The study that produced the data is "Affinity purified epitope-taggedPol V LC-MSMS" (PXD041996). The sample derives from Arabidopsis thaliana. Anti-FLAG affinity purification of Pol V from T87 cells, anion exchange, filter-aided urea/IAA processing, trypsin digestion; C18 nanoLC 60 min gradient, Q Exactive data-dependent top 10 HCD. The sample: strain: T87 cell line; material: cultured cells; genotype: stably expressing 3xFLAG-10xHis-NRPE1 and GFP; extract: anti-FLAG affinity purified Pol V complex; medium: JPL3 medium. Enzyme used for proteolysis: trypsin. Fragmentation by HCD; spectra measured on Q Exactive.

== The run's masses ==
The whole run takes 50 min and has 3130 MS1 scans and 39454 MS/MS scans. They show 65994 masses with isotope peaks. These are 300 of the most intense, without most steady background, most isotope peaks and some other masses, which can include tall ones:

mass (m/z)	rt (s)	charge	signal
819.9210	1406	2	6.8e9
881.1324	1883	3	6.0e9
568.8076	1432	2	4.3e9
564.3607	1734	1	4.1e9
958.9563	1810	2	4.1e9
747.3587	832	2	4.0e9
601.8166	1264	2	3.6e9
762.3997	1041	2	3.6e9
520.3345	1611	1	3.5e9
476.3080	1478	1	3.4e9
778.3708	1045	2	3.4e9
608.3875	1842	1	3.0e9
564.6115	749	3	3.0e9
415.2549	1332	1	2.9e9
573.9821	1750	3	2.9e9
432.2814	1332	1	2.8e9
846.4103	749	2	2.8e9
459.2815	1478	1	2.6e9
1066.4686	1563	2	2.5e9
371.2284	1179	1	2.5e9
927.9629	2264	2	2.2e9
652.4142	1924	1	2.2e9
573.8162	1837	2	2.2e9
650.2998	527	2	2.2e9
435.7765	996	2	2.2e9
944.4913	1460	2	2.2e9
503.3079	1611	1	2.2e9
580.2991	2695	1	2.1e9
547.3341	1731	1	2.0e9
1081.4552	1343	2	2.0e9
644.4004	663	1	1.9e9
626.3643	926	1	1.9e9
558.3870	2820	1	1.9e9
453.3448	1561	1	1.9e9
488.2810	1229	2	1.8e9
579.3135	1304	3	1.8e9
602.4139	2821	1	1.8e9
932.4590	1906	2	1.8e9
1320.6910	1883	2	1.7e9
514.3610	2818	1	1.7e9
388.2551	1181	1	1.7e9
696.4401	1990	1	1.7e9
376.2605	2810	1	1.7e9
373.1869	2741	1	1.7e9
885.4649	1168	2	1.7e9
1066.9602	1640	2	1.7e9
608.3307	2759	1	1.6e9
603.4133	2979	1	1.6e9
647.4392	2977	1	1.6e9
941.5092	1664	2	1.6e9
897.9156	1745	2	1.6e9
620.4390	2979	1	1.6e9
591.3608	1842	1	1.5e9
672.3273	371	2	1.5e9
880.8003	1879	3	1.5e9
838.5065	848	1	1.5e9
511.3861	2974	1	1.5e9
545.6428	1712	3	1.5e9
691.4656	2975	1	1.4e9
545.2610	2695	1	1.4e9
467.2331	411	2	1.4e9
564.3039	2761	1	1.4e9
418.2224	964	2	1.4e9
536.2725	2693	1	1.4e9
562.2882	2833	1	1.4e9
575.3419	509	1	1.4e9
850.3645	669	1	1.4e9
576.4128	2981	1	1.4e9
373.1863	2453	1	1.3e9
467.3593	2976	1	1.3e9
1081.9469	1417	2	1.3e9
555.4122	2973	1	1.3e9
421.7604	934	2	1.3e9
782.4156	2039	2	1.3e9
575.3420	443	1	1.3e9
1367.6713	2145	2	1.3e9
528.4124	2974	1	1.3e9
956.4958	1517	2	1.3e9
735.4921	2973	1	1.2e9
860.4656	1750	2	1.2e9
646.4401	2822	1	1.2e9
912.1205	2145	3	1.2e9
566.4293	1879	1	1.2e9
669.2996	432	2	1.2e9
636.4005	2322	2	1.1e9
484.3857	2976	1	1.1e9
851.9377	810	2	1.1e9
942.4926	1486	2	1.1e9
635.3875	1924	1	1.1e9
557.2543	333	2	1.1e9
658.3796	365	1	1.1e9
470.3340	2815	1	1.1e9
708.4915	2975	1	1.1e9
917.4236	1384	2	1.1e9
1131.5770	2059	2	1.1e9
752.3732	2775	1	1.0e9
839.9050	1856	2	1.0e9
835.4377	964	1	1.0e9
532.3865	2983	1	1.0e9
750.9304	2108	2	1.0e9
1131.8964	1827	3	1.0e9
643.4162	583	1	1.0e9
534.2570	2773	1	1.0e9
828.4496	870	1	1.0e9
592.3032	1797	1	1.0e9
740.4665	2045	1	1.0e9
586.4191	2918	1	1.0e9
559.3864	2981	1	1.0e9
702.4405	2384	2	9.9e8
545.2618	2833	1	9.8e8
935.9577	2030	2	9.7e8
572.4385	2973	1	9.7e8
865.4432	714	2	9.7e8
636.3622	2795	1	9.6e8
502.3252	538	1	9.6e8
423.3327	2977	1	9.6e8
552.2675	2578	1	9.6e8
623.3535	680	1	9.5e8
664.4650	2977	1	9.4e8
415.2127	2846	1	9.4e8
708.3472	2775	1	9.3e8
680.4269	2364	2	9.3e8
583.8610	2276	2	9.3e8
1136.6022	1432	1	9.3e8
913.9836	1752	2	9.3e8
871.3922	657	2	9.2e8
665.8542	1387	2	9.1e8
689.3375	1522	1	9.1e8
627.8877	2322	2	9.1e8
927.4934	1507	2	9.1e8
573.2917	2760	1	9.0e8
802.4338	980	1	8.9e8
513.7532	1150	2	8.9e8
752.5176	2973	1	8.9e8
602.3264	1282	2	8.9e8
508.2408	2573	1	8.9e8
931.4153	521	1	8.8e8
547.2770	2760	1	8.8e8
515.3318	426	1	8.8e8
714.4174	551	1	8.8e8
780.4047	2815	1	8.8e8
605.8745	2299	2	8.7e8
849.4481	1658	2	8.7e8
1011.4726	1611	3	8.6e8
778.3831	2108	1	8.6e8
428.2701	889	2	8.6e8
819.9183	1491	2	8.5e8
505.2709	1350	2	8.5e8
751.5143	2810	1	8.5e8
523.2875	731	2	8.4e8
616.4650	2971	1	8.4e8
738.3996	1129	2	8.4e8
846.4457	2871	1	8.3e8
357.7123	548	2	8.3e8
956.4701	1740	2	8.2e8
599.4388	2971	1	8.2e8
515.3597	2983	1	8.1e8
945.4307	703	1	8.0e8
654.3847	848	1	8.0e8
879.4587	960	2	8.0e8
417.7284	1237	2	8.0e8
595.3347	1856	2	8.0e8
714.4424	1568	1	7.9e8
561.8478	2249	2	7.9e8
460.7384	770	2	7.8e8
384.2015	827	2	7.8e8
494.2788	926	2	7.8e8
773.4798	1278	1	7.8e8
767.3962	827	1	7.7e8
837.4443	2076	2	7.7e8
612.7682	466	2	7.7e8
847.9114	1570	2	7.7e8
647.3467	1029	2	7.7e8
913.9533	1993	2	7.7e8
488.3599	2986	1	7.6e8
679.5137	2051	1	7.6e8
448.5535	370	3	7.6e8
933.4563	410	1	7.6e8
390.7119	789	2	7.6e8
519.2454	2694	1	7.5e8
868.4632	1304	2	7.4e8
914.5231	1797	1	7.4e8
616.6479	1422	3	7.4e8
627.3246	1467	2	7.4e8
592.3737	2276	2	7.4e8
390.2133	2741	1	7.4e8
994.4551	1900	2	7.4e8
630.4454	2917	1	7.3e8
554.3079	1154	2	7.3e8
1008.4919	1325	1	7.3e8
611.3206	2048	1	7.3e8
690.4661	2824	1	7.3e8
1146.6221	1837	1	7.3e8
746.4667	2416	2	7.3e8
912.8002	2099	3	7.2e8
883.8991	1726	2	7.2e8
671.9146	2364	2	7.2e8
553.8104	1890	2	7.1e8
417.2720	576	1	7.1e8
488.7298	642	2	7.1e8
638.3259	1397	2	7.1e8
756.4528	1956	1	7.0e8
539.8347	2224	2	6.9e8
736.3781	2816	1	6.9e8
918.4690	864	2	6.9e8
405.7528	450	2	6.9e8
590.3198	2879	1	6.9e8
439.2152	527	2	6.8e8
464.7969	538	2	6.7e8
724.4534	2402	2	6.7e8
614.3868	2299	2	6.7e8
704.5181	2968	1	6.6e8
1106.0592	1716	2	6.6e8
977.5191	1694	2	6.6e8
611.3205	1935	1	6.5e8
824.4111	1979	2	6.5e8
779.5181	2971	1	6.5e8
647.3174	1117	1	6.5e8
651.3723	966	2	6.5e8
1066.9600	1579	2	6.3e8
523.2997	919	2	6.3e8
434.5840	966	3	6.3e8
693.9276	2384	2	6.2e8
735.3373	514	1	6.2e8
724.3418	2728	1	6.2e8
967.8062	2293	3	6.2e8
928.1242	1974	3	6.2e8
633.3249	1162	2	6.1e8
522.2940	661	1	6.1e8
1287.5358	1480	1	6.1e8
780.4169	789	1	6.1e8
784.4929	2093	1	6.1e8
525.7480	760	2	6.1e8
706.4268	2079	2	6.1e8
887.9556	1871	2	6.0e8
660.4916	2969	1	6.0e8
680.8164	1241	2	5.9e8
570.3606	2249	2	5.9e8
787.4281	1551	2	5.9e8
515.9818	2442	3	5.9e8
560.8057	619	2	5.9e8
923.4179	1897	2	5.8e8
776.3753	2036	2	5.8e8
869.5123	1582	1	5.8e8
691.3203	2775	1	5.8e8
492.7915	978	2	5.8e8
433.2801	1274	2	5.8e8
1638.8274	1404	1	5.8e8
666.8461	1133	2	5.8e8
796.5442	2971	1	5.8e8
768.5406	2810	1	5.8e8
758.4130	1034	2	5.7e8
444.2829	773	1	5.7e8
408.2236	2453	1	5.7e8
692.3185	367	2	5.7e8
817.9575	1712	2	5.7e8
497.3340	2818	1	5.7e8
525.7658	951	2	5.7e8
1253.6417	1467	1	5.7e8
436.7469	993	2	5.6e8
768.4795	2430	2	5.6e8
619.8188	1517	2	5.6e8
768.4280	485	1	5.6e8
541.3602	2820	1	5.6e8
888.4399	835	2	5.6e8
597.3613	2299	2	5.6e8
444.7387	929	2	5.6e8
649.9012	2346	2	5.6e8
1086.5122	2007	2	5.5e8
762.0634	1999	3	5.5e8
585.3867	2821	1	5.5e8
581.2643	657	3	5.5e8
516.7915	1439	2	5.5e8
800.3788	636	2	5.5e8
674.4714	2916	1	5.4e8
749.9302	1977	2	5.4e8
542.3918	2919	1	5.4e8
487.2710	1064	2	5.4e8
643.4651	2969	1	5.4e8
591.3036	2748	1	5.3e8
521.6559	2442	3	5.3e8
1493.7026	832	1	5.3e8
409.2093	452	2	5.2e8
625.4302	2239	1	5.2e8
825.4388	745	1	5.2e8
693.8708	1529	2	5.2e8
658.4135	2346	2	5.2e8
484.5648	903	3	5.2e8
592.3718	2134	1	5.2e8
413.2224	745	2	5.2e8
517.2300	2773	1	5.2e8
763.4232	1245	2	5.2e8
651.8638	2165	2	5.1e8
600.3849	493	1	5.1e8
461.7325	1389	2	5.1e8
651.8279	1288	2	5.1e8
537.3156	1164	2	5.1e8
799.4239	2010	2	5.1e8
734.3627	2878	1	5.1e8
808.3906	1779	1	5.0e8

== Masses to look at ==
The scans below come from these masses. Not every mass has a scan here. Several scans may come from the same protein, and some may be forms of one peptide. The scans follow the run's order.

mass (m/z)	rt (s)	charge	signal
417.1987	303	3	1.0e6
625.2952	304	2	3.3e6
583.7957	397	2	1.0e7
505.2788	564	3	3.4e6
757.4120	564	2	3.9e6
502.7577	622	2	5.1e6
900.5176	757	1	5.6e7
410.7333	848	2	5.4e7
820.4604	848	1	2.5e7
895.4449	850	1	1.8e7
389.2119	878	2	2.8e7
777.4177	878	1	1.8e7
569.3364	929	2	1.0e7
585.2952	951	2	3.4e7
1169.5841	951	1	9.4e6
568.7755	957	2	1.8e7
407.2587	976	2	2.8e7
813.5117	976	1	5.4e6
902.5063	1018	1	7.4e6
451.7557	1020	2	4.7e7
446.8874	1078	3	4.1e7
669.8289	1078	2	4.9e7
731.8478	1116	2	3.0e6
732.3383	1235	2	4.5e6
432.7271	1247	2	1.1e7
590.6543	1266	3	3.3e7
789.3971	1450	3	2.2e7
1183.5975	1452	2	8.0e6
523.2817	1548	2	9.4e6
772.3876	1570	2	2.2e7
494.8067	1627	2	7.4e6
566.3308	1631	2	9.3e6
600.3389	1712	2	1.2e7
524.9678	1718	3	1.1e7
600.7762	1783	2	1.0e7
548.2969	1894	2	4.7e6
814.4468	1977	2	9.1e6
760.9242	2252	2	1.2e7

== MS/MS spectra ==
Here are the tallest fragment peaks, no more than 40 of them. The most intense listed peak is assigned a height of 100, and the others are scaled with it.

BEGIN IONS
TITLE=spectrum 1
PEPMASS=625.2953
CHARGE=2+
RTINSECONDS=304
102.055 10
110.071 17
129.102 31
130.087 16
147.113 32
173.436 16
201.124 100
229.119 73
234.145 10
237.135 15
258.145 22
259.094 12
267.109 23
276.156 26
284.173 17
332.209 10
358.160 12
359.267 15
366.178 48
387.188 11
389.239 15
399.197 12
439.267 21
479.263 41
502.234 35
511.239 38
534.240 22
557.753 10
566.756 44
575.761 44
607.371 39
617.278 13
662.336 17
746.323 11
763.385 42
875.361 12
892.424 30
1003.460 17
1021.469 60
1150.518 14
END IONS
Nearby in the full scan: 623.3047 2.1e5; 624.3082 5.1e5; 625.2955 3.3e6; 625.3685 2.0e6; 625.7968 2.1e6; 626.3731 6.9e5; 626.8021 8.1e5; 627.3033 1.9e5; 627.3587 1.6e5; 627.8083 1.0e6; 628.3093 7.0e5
Best hit: VEEETKEEEK [confident, 99%]
Source protein: Patellin-4 (PATL4, Q94C59)
Peak identities:
* 102.06 = imm(E)
* 129.10 = y1-18
* 130.09 = y1-17
* 147.11 = y1
* 201.12 = a2
* 229.12 = b2
* 258.15 = y2-18
* 259.09 = internal EE
* 276.16 = y2
* 358.16 = b3
* 387.19 = y3-18
* 502.23 = y8-18^2
* 511.24 = y8^2
* 534.24 = y4
* 566.76 = y9-18^2
* 575.76 = y9^2
* 662.34 = y5
* 763.39 = y6
* 892.42 = y7
* 1003.46 = y8-18
* 1021.47 = y8
* 1150.52 = y9

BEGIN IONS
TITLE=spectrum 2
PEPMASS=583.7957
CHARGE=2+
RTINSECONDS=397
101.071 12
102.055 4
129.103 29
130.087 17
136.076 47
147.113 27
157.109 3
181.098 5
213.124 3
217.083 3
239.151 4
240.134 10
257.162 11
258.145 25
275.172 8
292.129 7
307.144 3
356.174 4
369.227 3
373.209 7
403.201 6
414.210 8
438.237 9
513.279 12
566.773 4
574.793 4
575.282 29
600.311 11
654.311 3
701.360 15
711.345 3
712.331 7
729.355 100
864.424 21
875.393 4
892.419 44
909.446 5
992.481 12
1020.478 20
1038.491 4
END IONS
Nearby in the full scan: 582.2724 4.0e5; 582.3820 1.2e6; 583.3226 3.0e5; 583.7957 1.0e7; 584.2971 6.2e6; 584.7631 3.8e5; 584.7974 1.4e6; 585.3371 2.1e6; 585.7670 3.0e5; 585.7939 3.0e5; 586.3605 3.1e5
Best hit: RQEVSEYQK [confident, 99%]
Source protein: Pinin/SDK/MemA protein domain-containing protein (At1g15200, A0A654E9Y9)
Peak identities:
* 101.07 = imm(Q)
* 102.06 = imm(E)
* 129.10 = y1-18
* 130.09 = y1-17
* 136.08 = imm(Y)
* 147.11 = y1
* 217.08 = internal SE
* 257.16 = y2-18
* 258.15 = y2-17
* 275.17 = y2
* 292.13 = internal YQ
* 356.17 = b6-18^2
* 414.21 = b3
* 438.24 = y3
* 513.28 = b4
* 574.79 = p-18^2
* 575.28 = p-17^2
* 600.31 = b5
* 654.31 = y5
* 701.36 = a6
* 711.35 = b6-18
* 712.33 = b6-17
* 729.36 = b6
* 864.42 = a7
* 875.39 = b7-17
* 892.42 = b7
* 992.48 = a8
* 1020.48 = b8

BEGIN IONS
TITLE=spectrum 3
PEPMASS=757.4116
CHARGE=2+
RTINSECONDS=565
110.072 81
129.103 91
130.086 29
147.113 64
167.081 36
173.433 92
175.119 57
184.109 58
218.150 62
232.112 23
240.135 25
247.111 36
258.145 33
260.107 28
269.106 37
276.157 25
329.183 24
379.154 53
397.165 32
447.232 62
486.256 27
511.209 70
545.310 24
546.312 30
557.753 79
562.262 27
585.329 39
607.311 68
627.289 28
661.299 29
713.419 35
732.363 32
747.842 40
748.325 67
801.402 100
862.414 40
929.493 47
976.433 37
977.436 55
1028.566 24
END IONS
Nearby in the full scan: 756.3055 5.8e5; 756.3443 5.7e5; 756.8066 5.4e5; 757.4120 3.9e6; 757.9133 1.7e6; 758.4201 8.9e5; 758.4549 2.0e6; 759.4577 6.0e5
Best hit: KEEVVKPEAEVEK [confident, 99%]
Source protein: Patellin-4 (PATL4, Q94C59)
Peak identities:
* 129.10 = y1-18
* 130.09 = y1-17
* 147.11 = y1
* 240.14 = b2-18
* 258.15 = b2
* 276.16 = y2
* 486.26 = b4
* 585.33 = b5
* 713.42 = b6
* 801.40 = y7
* 929.49 = y8
* 1028.57 = y9

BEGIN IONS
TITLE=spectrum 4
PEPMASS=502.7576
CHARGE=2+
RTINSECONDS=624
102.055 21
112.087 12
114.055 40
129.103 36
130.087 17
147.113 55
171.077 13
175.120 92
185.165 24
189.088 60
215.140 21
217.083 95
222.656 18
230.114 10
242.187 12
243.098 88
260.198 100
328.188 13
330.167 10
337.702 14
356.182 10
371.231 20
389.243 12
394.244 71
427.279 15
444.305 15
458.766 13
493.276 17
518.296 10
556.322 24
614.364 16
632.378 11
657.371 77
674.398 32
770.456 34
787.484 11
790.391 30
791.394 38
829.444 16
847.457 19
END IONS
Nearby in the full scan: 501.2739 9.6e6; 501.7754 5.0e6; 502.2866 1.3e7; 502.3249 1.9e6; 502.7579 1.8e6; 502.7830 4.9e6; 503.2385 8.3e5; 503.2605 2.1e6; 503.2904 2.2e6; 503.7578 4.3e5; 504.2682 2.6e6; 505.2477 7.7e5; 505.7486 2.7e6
Best hit: EHYLEVSK [tentative, 50%]
Source protein: Uncharacterized protein AT4g32610 (F4D11.190, O65538), if the peptide is right
Peak identities:
* 102.06 = a1
* 129.10 = y1-18
* 130.09 = y1-17
* 147.11 = y1

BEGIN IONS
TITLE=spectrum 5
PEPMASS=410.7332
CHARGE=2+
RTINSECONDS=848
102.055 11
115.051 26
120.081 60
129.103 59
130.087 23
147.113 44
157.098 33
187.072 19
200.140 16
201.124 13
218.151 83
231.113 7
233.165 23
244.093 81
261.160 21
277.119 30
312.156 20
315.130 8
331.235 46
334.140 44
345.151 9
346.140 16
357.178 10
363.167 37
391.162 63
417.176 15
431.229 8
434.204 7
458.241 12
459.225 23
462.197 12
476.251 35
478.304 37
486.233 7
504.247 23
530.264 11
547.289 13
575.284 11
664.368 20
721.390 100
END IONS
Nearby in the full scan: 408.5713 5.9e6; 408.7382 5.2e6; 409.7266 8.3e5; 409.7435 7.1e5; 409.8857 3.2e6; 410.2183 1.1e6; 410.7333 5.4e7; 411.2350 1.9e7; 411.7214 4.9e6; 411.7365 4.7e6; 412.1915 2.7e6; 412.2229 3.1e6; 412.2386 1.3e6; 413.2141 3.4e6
Best hit: VGGEFLAK [confident, 99%]
Source protein: Aspartate aminotransferase 3, chloroplastic (ASP3, P46644)
Peak identities:
* 102.06 = imm(E)
* 115.05 = internal GG
* 120.08 = imm(F)
* 129.10 = a2
* 130.09 = y1-17
* 147.11 = y1
* 157.10 = b2
* 187.07 = internal GE
* 200.14 = y2-18
* 201.12 = y2-17
* 218.15 = y2
* 233.17 = internal FL-28
* 244.09 = internal GGE
* 261.16 = internal FL
* 277.12 = internal EF
* 331.24 = y3
* 334.14 = internal GEF
* 391.16 = internal GGEF
* 478.30 = y4
* 664.37 = y6
* 721.39 = y7

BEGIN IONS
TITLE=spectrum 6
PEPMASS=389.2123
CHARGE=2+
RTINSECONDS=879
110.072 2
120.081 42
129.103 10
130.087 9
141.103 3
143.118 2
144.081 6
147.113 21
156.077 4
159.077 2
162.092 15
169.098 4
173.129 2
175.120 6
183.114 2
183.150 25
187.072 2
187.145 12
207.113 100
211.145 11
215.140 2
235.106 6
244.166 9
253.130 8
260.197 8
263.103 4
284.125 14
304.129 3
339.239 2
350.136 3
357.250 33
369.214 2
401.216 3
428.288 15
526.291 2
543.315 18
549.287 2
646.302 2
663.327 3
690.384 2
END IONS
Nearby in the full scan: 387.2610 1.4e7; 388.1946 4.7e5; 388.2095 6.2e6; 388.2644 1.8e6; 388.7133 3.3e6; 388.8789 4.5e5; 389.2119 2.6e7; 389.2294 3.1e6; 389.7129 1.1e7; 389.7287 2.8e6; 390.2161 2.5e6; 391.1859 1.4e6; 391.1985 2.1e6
Best hit: SFDAPIK [confident, 99%]
Source protein: Signal peptide peptidase (SPP, O81062)
Peak identities:
* 120.08 = imm(F)
* 129.10 = y1-18
* 130.09 = y1-17
* 141.10 = internal AP-28
* 147.11 = y1
* 159.08 = internal DA-28
* 169.10 = internal AP
* 183.15 = internal PI-28
* 187.07 = internal DA
* 207.11 = a2
* 211.15 = internal PI
* 235.11 = b2
* 260.20 = y2
* 263.10 = internal FD
* 284.13 = internal DAP
* 339.24 = y3-18
* 350.14 = b3
* 357.25 = y3
* 428.29 = y4
* 526.29 = y5-17
* 543.32 = y5
* 690.38 = y6

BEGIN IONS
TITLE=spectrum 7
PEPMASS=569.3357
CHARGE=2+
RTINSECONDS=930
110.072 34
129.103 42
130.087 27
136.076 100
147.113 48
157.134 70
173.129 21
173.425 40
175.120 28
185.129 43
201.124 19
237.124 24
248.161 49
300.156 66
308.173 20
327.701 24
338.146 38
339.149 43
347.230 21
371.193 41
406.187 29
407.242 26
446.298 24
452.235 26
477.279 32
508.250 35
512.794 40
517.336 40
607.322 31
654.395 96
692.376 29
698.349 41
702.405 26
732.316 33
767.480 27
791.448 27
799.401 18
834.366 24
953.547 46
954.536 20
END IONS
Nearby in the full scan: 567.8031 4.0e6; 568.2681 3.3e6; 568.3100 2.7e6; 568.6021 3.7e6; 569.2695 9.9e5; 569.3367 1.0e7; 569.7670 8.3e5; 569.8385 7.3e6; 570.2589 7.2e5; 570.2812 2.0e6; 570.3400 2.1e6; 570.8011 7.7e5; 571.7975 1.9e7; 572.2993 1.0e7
Best hit: LADAIHAVVTK [confident, 99%]
Source protein: Aspartate aminotransferase 3, chloroplastic (ASP3, P46644)
Peak identities:
* 110.07 = imm(H)
* 129.10 = y1-18
* 130.09 = y1-17
* 147.11 = y1
* 157.13 = a2
* 173.13 = internal VT-28
* 185.13 = b2
* 201.12 = internal VT
* 248.16 = y2
* 300.16 = b3
* 308.17 = internal HAV
* 327.70 = y6^2
* 347.23 = y3
* 371.19 = b4
* 407.24 = internal HAVV
* 446.30 = y4
* 477.28 = y9^2
* 512.79 = y10^2
* 517.34 = y5
* 654.40 = y6
* 692.38 = b7
* 767.48 = y7
* 791.45 = b8
* 953.55 = y9

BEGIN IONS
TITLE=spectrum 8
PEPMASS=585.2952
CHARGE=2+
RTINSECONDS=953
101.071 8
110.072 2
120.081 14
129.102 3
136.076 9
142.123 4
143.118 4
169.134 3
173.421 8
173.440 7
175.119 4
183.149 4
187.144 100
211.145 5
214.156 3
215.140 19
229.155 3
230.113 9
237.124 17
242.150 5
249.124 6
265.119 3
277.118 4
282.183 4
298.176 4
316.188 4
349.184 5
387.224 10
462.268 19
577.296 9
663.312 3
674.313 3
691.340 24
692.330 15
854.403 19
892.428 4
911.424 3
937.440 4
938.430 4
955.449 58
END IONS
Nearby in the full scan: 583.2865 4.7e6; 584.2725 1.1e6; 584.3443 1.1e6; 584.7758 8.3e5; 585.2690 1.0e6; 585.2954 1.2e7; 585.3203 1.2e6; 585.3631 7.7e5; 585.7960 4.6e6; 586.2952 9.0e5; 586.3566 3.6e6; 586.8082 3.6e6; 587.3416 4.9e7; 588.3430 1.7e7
Best hit: TITYNDLSSR [confident, 99%]
Source protein: Phospho-2-dehydro-3-deoxyheptonate aldolase 2, chloroplastic (DHS2, Q00218)
Peak identities:
* 136.08 = imm(Y)
* 175.12 = y1
* 187.14 = a2
* 215.14 = b2
* 237.12 = internal TY-28
* 265.12 = internal TY
* 298.18 = b3-18
* 316.19 = b3
* 349.18 = y3
* 462.27 = y4
* 577.30 = y5
* 674.31 = y6-17
* 691.34 = y6
* 854.40 = y7
* 937.44 = y8-18
* 938.43 = y8-17
* 955.45 = y8

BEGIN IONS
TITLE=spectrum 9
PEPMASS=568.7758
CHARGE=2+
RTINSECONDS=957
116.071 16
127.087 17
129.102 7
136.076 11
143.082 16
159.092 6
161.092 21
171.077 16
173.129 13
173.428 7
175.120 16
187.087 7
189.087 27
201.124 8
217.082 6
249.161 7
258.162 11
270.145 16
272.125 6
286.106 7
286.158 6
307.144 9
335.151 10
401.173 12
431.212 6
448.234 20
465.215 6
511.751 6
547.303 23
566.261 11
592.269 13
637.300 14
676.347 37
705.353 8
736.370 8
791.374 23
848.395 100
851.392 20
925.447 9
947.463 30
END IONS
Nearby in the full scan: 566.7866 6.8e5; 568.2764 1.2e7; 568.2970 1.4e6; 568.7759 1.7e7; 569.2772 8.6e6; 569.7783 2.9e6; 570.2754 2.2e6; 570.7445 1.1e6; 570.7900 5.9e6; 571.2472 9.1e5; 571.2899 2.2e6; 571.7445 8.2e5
Best hit: VWDVATGTC[Carbamidomethyl]K [fairly confident, 90%]
Source protein: Uncharacterized protein AT4g18900 (At4g18900, O49405)
Peak identities:
* 129.10 = y1-18
* 159.09 = imm(W)
* 258.16 = a2
* 286.16 = b2
* 307.14 = y2
* 465.22 = y4
* 566.26 = y5
* 637.30 = y6
* 736.37 = y7
* 851.39 = y8
Looks chimeric with: STVGDEVLC[Carbamidomethyl]R [z=2] - y1 175.12, b2 189.09, y2 335.15, y3 448.23, y4 547.30, y5 676.35, y6 791.37, y7 848.40, y8 947.46

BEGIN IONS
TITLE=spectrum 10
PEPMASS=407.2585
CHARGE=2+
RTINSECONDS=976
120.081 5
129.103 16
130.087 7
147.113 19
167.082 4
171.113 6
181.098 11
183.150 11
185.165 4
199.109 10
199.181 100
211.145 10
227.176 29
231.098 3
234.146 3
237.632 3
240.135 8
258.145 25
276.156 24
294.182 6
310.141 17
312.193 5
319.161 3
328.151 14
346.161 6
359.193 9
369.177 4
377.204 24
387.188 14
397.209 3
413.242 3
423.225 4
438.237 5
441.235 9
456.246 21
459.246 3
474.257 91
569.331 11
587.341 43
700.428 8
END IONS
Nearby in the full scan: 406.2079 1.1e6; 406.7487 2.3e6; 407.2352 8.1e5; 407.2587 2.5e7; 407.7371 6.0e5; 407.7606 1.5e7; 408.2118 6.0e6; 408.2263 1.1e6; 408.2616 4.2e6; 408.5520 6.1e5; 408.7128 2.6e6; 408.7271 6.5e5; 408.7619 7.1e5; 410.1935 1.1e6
Best hit: IILPTEK [confident, 99%]
Source protein: Pescadillo homolog (PES, Q9LYK7)
Peak identities:
* 129.10 = y1-18
* 130.09 = y1-17
* 147.11 = y1
* 171.11 = internal PT-28
* 181.10 = internal PT-18
* 183.15 = internal LP-28
* 199.11 = internal PT
* 199.18 = a2
* 211.15 = internal LP
* 227.18 = b2
* 231.10 = internal TE
* 237.63 = y4^2
* 258.15 = y2-18
* 276.16 = y2
* 294.18 = internal LPT-18
* 310.14 = internal PTE-18
* 312.19 = internal LPT
* 328.15 = internal PTE
* 359.19 = y3-18
* 377.20 = y3
* 441.24 = internal LPTE
* 456.25 = y4-18
* 474.26 = y4
* 569.33 = y5-18
* 587.34 = y5
* 700.43 = y6

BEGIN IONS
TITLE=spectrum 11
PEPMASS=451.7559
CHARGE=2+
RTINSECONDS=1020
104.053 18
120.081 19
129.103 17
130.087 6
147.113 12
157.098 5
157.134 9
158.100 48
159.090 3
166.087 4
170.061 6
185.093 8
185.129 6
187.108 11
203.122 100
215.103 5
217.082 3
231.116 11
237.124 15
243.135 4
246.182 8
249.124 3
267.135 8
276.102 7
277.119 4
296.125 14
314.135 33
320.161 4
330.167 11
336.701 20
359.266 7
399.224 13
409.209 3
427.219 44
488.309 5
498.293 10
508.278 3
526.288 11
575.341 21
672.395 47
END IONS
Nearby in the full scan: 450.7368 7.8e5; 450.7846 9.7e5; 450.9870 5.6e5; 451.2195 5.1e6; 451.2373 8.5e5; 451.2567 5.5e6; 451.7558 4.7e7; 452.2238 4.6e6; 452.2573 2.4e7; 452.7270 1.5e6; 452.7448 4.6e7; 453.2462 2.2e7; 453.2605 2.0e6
Best hit: MVPSELVK [confident, 99%]
Source protein: Phospho-2-dehydro-3-deoxyheptonate aldolase 2, chloroplastic (DHS2, Q00218)
Peak identities:
* 104.05 = imm(M)
* 129.10 = y1-18
* 130.09 = y1-17
* 147.11 = y1
* 157.10 = internal PS-28
* 185.09 = internal PS
* 203.12 = a2
* 217.08 = internal SE
* 231.12 = b2
* 243.14 = internal EL
* 246.18 = y2
* 296.13 = internal PSE-18
* 314.14 = internal PSE
* 330.17 = internal SEL
* 336.70 = y6^2
* 359.27 = y3
* 427.22 = internal PSEL
* 488.31 = y4
* 526.29 = internal PSELV
* 575.34 = y5
* 672.40 = y6

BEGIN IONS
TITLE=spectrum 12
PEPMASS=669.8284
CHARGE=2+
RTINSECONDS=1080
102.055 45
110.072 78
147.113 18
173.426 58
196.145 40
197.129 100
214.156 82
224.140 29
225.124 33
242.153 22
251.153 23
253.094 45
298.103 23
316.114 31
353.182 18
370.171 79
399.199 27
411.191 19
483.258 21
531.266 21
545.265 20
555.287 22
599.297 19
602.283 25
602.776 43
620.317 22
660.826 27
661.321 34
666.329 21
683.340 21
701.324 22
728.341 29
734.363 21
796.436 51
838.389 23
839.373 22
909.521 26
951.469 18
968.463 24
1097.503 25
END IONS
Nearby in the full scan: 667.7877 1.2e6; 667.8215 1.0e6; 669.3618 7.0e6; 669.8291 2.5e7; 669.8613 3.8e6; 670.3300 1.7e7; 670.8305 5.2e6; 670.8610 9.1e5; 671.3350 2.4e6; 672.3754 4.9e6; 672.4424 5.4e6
Best hit: QLESFNHLHDV [confident, 99%]
Source protein: Cysteine proteinase inhibitor 1 (CYS1, Q945Q1)
Peak identities:
* 102.06 = imm(E)
* 110.07 = imm(H)
* 214.16 = a2
* 224.14 = b2-18
* 225.12 = b2-17
* 242.15 = b2
* 251.15 = internal HL
* 253.09 = internal HD
* 353.18 = b3-18
* 370.17 = y3
* 483.26 = y4
* 545.27 = b9-17^2
* 602.28 = b10-18^2
* 602.78 = b10-17^2
* 620.32 = y5
* 660.83 = p-18^2
* 661.32 = p-17^2
* 701.32 = b6-18
* 734.36 = y6
* 838.39 = b7-18
* 839.37 = b7-17
* 951.47 = b8-18
* 968.46 = y8
* 1097.50 = y9

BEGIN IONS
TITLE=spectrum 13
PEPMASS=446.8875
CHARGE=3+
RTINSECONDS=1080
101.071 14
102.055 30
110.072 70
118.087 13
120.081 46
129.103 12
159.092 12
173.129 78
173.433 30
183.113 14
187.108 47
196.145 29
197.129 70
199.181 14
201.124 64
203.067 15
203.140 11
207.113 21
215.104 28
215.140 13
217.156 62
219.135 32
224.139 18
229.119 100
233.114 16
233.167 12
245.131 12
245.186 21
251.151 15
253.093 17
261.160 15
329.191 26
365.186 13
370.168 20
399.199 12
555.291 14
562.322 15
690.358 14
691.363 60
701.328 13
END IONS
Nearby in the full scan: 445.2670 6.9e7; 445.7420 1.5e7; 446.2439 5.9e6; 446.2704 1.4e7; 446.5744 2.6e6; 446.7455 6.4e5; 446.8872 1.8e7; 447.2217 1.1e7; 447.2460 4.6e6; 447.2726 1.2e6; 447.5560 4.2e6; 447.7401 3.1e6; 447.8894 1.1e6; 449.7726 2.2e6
Best hit: QLESFNHLHDV [fairly confident, 90%]
Source protein: Cysteine proteinase inhibitor 1 (CYS1, Q945Q1)
Peak identities:
* 101.07 = a1
* 102.06 = imm(E)
* 110.07 = imm(H)
* 118.09 = y1
* 120.08 = imm(F)
* 215.10 = y2-18
* 224.14 = b2-18
* 233.11 = y2
* 370.17 = y3
* 701.33 = b6-18

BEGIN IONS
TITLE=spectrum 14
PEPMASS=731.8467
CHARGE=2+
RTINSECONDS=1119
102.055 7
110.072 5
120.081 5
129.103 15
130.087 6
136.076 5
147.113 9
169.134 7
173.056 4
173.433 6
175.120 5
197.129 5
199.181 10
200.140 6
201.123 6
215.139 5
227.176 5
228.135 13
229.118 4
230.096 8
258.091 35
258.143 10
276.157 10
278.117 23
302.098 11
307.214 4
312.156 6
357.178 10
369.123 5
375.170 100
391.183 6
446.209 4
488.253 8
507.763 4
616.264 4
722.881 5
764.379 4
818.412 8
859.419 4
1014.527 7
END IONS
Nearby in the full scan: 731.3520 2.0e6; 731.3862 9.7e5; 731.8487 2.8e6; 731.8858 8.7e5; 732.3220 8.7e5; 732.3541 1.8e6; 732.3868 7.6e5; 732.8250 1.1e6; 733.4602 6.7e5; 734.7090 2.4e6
Best hit: DGEFPVDGNGTQVK [fairly confident, 90%]
Source protein: Pinin/SDK/MemA protein domain-containing protein (At1g15200, A0A654E9Y9)
Peak identities:
* 102.06 = imm(E)
* 120.08 = imm(F)
* 129.10 = y1-18
* 130.09 = y1-17
* 147.11 = y1
* 173.06 = b2
* 302.10 = b3
* 507.76 = y10^2
* 818.41 = y8
* 1014.53 = y10

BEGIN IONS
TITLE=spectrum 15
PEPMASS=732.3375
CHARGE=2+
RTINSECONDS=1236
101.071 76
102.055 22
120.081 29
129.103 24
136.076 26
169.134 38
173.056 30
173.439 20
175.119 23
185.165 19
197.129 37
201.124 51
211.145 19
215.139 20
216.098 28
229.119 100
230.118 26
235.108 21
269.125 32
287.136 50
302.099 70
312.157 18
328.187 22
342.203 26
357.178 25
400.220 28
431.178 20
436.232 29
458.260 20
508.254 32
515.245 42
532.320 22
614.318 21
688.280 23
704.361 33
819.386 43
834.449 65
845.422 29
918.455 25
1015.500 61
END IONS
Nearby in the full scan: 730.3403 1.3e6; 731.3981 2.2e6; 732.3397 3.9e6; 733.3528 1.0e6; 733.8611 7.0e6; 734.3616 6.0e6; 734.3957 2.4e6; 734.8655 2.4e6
Compared with scan 14, this peptide measures about 0.98 Da heavier. The peaks in common include that scan's b2 and b3. Moved by the same mass, divided by the ion's charge: that scan's y8 to 819.39, y10 to 1015.50, y10^2 to 508.25.
Best hit: DGEFPVDGN[Deamidated]GTQVK [fairly confident, 85%]
Source protein: Pinin/SDK/MemA protein domain-containing protein (At1g15200, A0A654E9Y9)
Peak identities:
* 101.07 = imm(Q)
* 102.06 = imm(E)
* 120.08 = imm(F)
* 129.10 = y1-18
* 173.06 = b2
* 269.13 = internal GTQ-18
* 287.14 = internal GTQ
* 302.10 = b3
* 312.16 = internal PVD
* 458.26 = y4-17
* 508.25 = y10^2
* 704.36 = y7
* 819.39 = y8
* 918.46 = y9
* 1015.50 = y10

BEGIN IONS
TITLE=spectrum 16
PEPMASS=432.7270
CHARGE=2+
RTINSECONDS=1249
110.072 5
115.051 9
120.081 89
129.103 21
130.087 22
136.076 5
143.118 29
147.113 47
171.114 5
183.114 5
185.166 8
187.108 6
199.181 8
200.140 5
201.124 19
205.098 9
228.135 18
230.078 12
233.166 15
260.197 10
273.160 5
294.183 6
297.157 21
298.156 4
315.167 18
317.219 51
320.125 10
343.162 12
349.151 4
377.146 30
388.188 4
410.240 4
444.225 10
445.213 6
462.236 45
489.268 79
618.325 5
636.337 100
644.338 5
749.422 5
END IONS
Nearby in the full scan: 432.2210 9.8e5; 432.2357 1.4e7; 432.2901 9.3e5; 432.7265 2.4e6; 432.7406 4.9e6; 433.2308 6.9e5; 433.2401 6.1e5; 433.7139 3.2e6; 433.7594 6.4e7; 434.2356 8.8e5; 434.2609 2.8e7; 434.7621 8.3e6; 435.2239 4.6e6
Best hit: DLNVEFK [confident, 98%]
Source protein: Small ribosomal subunit protein mS81 (rPPR8) (At5g15980, Q8LPF1)
Peak identities:
* 120.08 = imm(F)
* 129.10 = y1-18
* 130.09 = y1-17
* 147.11 = y1
* 200.14 = internal LN-28
* 201.12 = a2
* 228.14 = internal LN
* 294.18 = y2
* 315.17 = a3
* 343.16 = b3
* 618.33 = y5-18
* 636.34 = y5
* 749.42 = y6

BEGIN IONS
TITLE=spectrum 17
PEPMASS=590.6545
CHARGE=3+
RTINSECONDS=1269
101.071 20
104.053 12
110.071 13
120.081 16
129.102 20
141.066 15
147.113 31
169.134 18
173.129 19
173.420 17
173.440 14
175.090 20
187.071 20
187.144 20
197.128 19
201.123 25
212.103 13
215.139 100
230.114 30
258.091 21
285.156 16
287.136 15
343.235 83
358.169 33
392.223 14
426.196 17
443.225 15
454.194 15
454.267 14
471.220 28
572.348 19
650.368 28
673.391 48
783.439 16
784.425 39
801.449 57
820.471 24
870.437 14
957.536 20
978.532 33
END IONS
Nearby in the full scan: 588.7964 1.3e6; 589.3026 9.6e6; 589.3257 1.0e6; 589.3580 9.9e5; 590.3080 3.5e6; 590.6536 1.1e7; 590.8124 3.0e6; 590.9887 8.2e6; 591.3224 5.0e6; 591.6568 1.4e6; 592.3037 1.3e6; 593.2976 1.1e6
Best hit: no reliable match

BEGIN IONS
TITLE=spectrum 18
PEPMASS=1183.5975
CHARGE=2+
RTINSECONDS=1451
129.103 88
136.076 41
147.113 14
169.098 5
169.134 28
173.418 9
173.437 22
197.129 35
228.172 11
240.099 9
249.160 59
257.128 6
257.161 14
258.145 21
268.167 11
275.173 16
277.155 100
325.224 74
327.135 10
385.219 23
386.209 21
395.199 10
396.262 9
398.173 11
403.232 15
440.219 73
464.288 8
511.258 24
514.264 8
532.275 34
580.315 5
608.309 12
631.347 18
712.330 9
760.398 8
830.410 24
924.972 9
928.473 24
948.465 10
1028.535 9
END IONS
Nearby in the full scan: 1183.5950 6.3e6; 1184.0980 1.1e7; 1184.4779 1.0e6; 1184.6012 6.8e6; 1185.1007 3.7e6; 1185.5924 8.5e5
Best hit: IYYAPVKPLEEDTSEVEQQK [confident, 99%]
Source protein: Pinin/SDK/MemA protein domain-containing protein (At1g15200, A0A654E9Y9)
Peak identities:
* 129.10 = y1-18
* 136.08 = imm(Y)
* 147.11 = y1
* 169.10 = internal AP
* 169.13 = internal PV-28
* 197.13 = internal PV
* 228.17 = internal VK
* 249.16 = a2
* 257.13 = internal QQ
* 257.16 = y2-18
* 258.15 = y2-17
* 268.17 = internal APV
* 275.17 = y2
* 277.16 = b2
* 325.22 = internal PVK
* 327.14 = internal YY
* 385.22 = y3-18
* 386.21 = y3-17
* 396.26 = internal APVK
* 398.17 = internal YYA
* 403.23 = y3
* 440.22 = b3
* 511.26 = b4
* 514.26 = y4-18
* 532.28 = y4
* 580.32 = a5
* 608.31 = b5
* 631.35 = y5
* 760.40 = y6
* 830.41 = y14^2
* 928.47 = y16^2
* 948.47 = y8

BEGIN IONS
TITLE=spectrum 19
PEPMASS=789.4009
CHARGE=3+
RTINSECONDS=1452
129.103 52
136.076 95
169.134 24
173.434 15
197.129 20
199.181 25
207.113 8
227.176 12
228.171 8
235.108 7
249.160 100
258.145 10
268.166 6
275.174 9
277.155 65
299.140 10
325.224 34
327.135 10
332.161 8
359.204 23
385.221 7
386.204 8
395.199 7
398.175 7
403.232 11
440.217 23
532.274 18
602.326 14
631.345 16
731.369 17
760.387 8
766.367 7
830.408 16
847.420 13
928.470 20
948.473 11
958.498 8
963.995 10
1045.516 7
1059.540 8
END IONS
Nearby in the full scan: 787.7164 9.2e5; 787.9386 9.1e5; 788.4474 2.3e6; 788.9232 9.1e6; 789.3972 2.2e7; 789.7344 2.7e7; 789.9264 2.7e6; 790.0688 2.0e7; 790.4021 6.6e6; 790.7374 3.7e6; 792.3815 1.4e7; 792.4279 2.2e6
The same neutral mass as scan 18, at another charge and at about the same time. The peaks in common include scan 18's y2, y3, y4, y5, y6, y8, y14^2 and y16^2.
Best hit: IYYAPVKPLEEDTSEVEQQK [confident, 99%]
Source protein: Pinin/SDK/MemA protein domain-containing protein (At1g15200, A0A654E9Y9)
Peak identities:
* 129.10 = y1-18
* 136.08 = imm(Y)
* 169.13 = internal PV-28
* 197.13 = internal PV
* 207.11 = internal YA-28
* 228.17 = internal VK
* 235.11 = internal YA
* 249.16 = a2
* 258.15 = y2-17
* 268.17 = internal APV
* 275.17 = y2
* 277.16 = b2
* 299.14 = internal YY-28
* 325.22 = internal PVK
* 327.14 = internal YY
* 332.16 = internal YAP
* 385.22 = y3-18
* 386.20 = y3-17
* 398.18 = internal YYA
* 403.23 = y3
* 440.22 = b3
* 532.27 = y4
* 631.35 = y5
* 760.39 = y6
* 766.37 = y13^2
* 830.41 = y14^2
* 847.42 = y7
* 928.47 = y16^2
* 948.47 = y8
* 964.00 = y17^2
* 1045.52 = y18^2

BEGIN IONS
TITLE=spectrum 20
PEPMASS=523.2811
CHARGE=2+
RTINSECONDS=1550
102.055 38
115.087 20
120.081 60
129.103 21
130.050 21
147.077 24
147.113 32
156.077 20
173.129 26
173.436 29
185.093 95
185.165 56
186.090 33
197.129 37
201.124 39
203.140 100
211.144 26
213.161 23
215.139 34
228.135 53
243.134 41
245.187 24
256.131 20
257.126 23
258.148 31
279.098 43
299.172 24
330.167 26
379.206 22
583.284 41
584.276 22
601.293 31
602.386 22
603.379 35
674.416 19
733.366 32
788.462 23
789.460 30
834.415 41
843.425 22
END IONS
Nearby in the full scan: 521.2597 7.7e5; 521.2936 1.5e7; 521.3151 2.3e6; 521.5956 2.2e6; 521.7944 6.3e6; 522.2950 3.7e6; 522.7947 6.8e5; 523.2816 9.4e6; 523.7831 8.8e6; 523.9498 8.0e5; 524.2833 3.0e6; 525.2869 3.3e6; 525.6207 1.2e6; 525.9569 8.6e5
Best hit: LNASQSLELA [leaning, 75%]
Source protein: Phospho-2-dehydro-3-deoxyheptonate aldolase 2, chloroplastic (DHS2, Q00218) (or a close relative), if the peptide is right
Peak identities:
* 102.06 = imm(E)
* 203.14 = y2
* 228.14 = b2
* 299.17 = b3
* 330.17 = internal SLE
* 583.28 = b6-18
* 601.29 = b6
* 843.43 = b8

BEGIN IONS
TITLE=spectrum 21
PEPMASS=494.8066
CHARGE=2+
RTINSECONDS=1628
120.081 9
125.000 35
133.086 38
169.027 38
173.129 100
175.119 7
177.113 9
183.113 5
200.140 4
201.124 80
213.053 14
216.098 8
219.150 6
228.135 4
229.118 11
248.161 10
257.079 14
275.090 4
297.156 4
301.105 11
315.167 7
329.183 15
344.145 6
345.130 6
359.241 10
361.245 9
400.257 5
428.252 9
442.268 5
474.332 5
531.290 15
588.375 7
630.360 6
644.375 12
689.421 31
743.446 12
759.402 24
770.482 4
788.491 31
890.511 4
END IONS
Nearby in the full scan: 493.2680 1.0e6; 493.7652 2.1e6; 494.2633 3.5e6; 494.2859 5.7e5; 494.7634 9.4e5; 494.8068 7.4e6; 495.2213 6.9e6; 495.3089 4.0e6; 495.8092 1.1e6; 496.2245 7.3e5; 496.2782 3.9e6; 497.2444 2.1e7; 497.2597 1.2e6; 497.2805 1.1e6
Best hit: SLVTNLLTK [confident, 99%]
Source protein: Small ribosomal subunit protein mS81 (rPPR8) (At5g15980, Q8LPF1)
Peak identities:
* 173.13 = a2
* 183.11 = b2-18
* 200.14 = internal NL-28
* 201.12 = b2
* 216.10 = internal TN
* 228.14 = internal NL
* 248.16 = y2
* 297.16 = internal VTN-18
* 315.17 = internal VTN
* 329.18 = internal TNL
* 361.25 = y3
* 428.25 = internal LVTN
* 442.27 = internal TNLL
* 474.33 = y4
* 588.38 = y5
* 689.42 = y6
* 770.48 = y7-18
* 788.49 = y7

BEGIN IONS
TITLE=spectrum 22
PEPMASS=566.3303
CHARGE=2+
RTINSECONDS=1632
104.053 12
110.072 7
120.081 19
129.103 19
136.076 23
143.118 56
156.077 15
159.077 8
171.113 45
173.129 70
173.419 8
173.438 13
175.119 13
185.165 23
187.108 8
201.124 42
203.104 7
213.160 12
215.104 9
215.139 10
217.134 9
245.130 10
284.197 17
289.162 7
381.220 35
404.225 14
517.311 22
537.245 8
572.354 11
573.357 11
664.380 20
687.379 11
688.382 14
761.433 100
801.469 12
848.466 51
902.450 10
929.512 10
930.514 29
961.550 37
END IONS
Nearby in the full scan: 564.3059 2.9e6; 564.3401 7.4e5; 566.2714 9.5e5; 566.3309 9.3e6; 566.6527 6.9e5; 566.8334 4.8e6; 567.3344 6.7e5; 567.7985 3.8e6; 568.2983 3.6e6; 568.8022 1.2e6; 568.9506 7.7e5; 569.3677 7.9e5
Best hit: AVLSPFLTQR [confident, 99%]
Source protein: Patellin-4 (PATL4, Q94C59)
Peak identities:
* 120.08 = imm(F)
* 143.12 = a2
* 171.11 = b2
* 173.13 = internal LS-28
* 175.12 = y1
* 185.17 = internal VL-28
* 201.12 = internal LS
* 213.16 = internal VL
* 215.14 = internal LT
* 217.13 = internal PF-28
* 245.13 = internal PF
* 284.20 = b3
* 381.22 = y6^2
* 404.23 = y3
* 517.31 = y4
* 664.38 = y5
* 761.43 = y6
* 848.47 = y7
* 961.55 = y8

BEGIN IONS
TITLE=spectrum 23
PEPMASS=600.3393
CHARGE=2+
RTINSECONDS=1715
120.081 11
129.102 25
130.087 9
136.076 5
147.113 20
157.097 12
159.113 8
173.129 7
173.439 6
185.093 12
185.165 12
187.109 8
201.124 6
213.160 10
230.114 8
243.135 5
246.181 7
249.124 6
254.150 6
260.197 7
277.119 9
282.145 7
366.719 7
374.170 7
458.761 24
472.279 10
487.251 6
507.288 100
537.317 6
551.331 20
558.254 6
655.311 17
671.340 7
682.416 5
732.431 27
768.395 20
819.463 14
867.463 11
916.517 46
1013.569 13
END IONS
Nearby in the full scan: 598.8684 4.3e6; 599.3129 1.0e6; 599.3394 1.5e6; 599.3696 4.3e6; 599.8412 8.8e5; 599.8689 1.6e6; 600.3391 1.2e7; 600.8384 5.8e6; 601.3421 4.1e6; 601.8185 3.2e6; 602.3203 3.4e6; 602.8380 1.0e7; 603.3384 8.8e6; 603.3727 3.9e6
Best hit: VSPPSPFEIVK [confident, 99%]
Source protein: Uncharacterized protein AT4g32610 (F4D11.190, O65538)
Peak identities:
* 120.08 = imm(F)
* 129.10 = y1-18
* 130.09 = y1-17
* 147.11 = y1
* 157.10 = internal SP-28
* 159.11 = a2
* 185.09 = internal SP
* 185.17 = internal IV-28
* 187.11 = b2
* 213.16 = internal IV
* 243.14 = internal EI
* 246.18 = y2
* 249.12 = internal FE-28
* 277.12 = internal FE
* 282.15 = internal SPP
* 366.72 = y6^2
* 374.17 = internal PFE
* 458.76 = y8^2
* 507.29 = y9^2
* 558.25 = internal PSPFE
* 655.31 = internal PPSPFE
* 671.34 = internal PSPFEI
* 732.43 = y6
* 819.46 = y7
* 916.52 = y8
* 1013.57 = y9

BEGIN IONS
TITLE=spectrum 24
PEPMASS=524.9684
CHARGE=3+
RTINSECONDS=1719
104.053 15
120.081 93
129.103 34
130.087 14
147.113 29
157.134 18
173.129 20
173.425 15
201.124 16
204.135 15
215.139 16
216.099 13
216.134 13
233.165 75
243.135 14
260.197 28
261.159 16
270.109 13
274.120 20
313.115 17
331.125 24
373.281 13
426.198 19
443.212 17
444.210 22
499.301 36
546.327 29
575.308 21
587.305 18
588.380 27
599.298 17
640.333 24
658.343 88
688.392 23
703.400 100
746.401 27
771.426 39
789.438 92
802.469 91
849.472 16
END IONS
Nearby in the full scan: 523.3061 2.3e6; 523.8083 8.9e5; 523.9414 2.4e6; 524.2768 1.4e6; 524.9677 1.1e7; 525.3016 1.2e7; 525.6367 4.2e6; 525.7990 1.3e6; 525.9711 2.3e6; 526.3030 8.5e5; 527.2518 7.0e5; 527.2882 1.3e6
Best hit: SKLEEAIVDNTLLK [confident, 99%]
Source protein: Patellin-4 (PATL4, Q94C59)
Peak identities:
* 129.10 = y1-18
* 130.09 = y1-17
* 147.11 = y1
* 216.13 = b2
* 260.20 = y2
* 313.12 = internal DNT-18
* 331.13 = internal DNT
* 373.28 = y3
* 443.21 = internal LEEA
* 444.21 = internal DNTL
* 587.31 = b5
* 640.33 = b6-18
* 658.34 = b6
* 703.40 = y6
* 771.43 = b7
* 802.47 = y7

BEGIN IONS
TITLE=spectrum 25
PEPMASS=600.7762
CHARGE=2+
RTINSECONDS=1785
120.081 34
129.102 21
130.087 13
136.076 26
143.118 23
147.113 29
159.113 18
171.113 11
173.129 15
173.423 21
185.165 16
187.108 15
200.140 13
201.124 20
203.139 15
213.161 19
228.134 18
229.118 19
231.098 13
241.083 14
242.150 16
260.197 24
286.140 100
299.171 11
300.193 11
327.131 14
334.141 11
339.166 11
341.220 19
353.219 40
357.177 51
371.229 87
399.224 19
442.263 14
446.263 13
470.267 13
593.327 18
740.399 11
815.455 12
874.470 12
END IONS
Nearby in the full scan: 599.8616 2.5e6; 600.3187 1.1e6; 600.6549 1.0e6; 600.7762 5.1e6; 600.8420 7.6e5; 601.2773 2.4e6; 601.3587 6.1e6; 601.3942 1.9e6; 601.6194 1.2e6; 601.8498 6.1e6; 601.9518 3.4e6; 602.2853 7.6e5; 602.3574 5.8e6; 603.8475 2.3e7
Best hit: EESDFFADLK [confident, 99%]
Source protein: Patellin-4 (PATL4, Q94C59)
Peak identities:
* 120.08 = imm(F)
* 129.10 = y1-18
* 130.09 = y1-17
* 147.11 = y1
* 231.10 = a2
* 241.08 = b2-18
* 260.20 = y2
* 446.26 = y4
* 593.33 = y5
* 740.40 = y6

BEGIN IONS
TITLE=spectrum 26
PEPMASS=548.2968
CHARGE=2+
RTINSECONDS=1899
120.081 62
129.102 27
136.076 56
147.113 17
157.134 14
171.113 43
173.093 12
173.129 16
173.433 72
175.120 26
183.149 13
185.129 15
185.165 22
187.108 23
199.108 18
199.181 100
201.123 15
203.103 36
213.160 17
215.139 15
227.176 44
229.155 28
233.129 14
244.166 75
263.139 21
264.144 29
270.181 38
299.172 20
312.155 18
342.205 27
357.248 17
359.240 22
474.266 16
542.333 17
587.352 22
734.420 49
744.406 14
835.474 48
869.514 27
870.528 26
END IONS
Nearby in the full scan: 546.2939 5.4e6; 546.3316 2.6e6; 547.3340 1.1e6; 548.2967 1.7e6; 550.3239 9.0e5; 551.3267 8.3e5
Best hit: YPTFIDALR [confident, 99%]
Source protein: Pescadillo homolog (PES, Q9LYK7)
Peak identities:
* 120.08 = imm(F)
* 136.08 = imm(Y)
* 175.12 = y1
* 233.13 = a2
* 359.24 = y3
* 474.27 = y4
* 587.35 = y5
* 734.42 = y6
* 835.47 = y7

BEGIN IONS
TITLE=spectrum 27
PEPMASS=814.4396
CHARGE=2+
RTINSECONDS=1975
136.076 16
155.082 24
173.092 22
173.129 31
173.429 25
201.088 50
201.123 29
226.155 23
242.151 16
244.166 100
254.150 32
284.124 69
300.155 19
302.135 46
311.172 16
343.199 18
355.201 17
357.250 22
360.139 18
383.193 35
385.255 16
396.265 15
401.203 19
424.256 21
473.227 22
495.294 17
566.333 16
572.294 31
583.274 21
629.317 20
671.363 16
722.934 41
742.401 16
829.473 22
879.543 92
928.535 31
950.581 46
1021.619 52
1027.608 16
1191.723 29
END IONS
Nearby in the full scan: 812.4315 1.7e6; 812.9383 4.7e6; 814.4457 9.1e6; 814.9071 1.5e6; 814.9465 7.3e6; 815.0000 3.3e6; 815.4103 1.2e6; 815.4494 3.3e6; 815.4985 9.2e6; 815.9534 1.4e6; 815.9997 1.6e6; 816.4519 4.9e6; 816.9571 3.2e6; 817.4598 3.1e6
Best hit: AETVEAVVTEEIIPK [fairly confident, 90%]
Source protein: Patellin-4 (PATL4, Q94C59)
Peak identities:
* 173.09 = a2
* 201.09 = b2
* 226.16 = y2-18
* 244.17 = y2
* 284.12 = b3-18
* 300.16 = internal VEA
* 302.14 = b3
* 357.25 = y3
* 360.14 = internal TEE
* 383.19 = b4-18
* 401.20 = b4
* 473.23 = internal TEEI
* 583.27 = b6-18
* 829.47 = y7
* 928.54 = y8
* 1027.61 = y9

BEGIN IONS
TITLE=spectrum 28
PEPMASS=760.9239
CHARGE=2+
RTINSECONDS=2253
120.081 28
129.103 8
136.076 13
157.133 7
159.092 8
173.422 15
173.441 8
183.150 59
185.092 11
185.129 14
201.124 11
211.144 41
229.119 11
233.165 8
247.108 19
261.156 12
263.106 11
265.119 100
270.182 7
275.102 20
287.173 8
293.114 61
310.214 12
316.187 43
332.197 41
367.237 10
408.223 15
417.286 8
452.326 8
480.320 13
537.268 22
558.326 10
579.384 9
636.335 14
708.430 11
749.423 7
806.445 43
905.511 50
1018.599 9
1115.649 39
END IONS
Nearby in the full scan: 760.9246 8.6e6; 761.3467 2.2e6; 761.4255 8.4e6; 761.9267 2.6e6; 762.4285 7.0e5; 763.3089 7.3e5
Best hit: EYLPIVGLVEFNK [confident, 99%]
Source protein: Aspartate aminotransferase 3, chloroplastic (ASP3, P46644)
Peak identities:
* 120.08 = imm(F)
* 129.10 = y1-18
* 136.08 = imm(Y)
* 183.15 = internal LP-28
* 201.12 = internal VE-28
* 211.14 = internal LP
* 229.12 = internal VE
* 261.16 = y2
* 265.12 = a2
* 270.18 = internal IVG
* 275.10 = b2-18
* 293.11 = b2
* 310.21 = internal PIV
* 367.24 = internal PIVG
* 408.22 = y3
* 480.32 = internal PIVGL
* 537.27 = y4
* 558.33 = y10^2
* 579.38 = internal PIVGLV
* 636.34 = y5
* 749.42 = y6
* 806.45 = y7
* 905.51 = y8
* 1018.60 = y9
* 1115.65 = y10

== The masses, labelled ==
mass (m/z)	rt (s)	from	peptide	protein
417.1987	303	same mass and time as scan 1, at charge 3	VEEETKEEEK	PATL4
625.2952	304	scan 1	VEEETKEEEK	PATL4
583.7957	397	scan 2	RQEVSEYQK	Pinin/SDK/MemA protein domain-containing protein (A0A654E9Y9)
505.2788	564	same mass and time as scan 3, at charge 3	KEEVVKPEAEVEK	PATL4
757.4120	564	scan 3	KEEVVKPEAEVEK	PATL4
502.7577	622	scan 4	EHYLEVSK (uncertain)	F4D11.190, if the peptide is right
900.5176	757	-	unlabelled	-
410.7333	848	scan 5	VGGEFLAK	ASP3
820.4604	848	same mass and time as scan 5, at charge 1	VGGEFLAK	ASP3
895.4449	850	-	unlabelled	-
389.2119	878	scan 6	SFDAPIK	SPP
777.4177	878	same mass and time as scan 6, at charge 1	SFDAPIK	SPP
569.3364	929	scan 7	LADAIHAVVTK	ASP3
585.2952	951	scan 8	TITYNDLSSR	DHS2
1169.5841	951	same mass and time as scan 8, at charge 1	TITYNDLSSR	DHS2
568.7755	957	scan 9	VWDVATGTC[Carbamidomethyl]K	Uncharacterized protein AT4g18900 (O49405)
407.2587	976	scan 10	IILPTEK	PES
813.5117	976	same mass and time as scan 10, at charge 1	IILPTEK	PES
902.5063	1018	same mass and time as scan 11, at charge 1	MVPSELVK	DHS2
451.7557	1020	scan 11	MVPSELVK	DHS2
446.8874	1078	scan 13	QLESFNHLHDV	CYS1
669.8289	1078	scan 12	QLESFNHLHDV	CYS1
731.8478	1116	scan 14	DGEFPVDGNGTQVK	Pinin/SDK/MemA protein domain-containing protein (A0A654E9Y9)
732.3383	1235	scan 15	DGEFPVDGN[Deamidated]GTQVK	Pinin/SDK/MemA protein domain-containing protein (A0A654E9Y9)
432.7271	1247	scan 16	DLNVEFK	At5g15980
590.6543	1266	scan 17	unlabelled	-
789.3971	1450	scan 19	IYYAPVKPLEEDTSEVEQQK	Pinin/SDK/MemA protein domain-containing protein (A0A654E9Y9)
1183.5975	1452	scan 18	IYYAPVKPLEEDTSEVEQQK	Pinin/SDK/MemA protein domain-containing protein (A0A654E9Y9)
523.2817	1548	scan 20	LNASQSLELA (uncertain)	DHS2 (or a close relative), if the peptide is right
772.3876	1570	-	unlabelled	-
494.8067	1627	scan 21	SLVTNLLTK	At5g15980
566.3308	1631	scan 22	AVLSPFLTQR	PATL4
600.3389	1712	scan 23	VSPPSPFEIVK	F4D11.190
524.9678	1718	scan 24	SKLEEAIVDNTLLK	PATL4
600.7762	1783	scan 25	EESDFFADLK	PATL4
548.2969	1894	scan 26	YPTFIDALR	PES
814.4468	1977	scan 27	AETVEAVVTEEIIPK	PATL4
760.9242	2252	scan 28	EYLPIVGLVEFNK	ASP3

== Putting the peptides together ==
- Scans 1, 3, 22, 24, 25 and 27: 6 peptides of Patellin-4 (PATL4, Q94C59). These scans cover residues 56-65, 77-90, 103-115, 142-156, 166-175 and 381-390 of its 540 residues.
- Scans 2, 14, 15, 18 and 19: 3 peptides of Pinin/SDK/MemA protein domain-containing protein (At1g15200, A0A654E9Y9). These scans cover residues 89-102, 315-334 and 346-354 of its 470 residues.
- Scans 5, 7 and 28: 3 peptides of Aspartate aminotransferase 3, chloroplastic (ASP3, P46644). These scans cover residues 112-124, 157-164 and 437-447 of its 449 residues.
- Scans 8 and 11: 2 peptides of Phospho-2-dehydro-3-deoxyheptonate aldolase 2, chloroplastic (DHS2, Q00218). These scans cover residues 342-349 and 457-466 of its 507 residues. Scan 20 may belong here too.
- Scans 10 and 26: 2 peptides of Pescadillo homolog (PES, Q9LYK7). These scans cover residues 121-129 and 413-419 of its 590 residues.
- Scans 16 and 21: 2 peptides of Small ribosomal subunit protein mS81 (rPPR8) (At5g15980, Q8LPF1). These scans cover residues 246-252 and 544-552 of its 668 residues.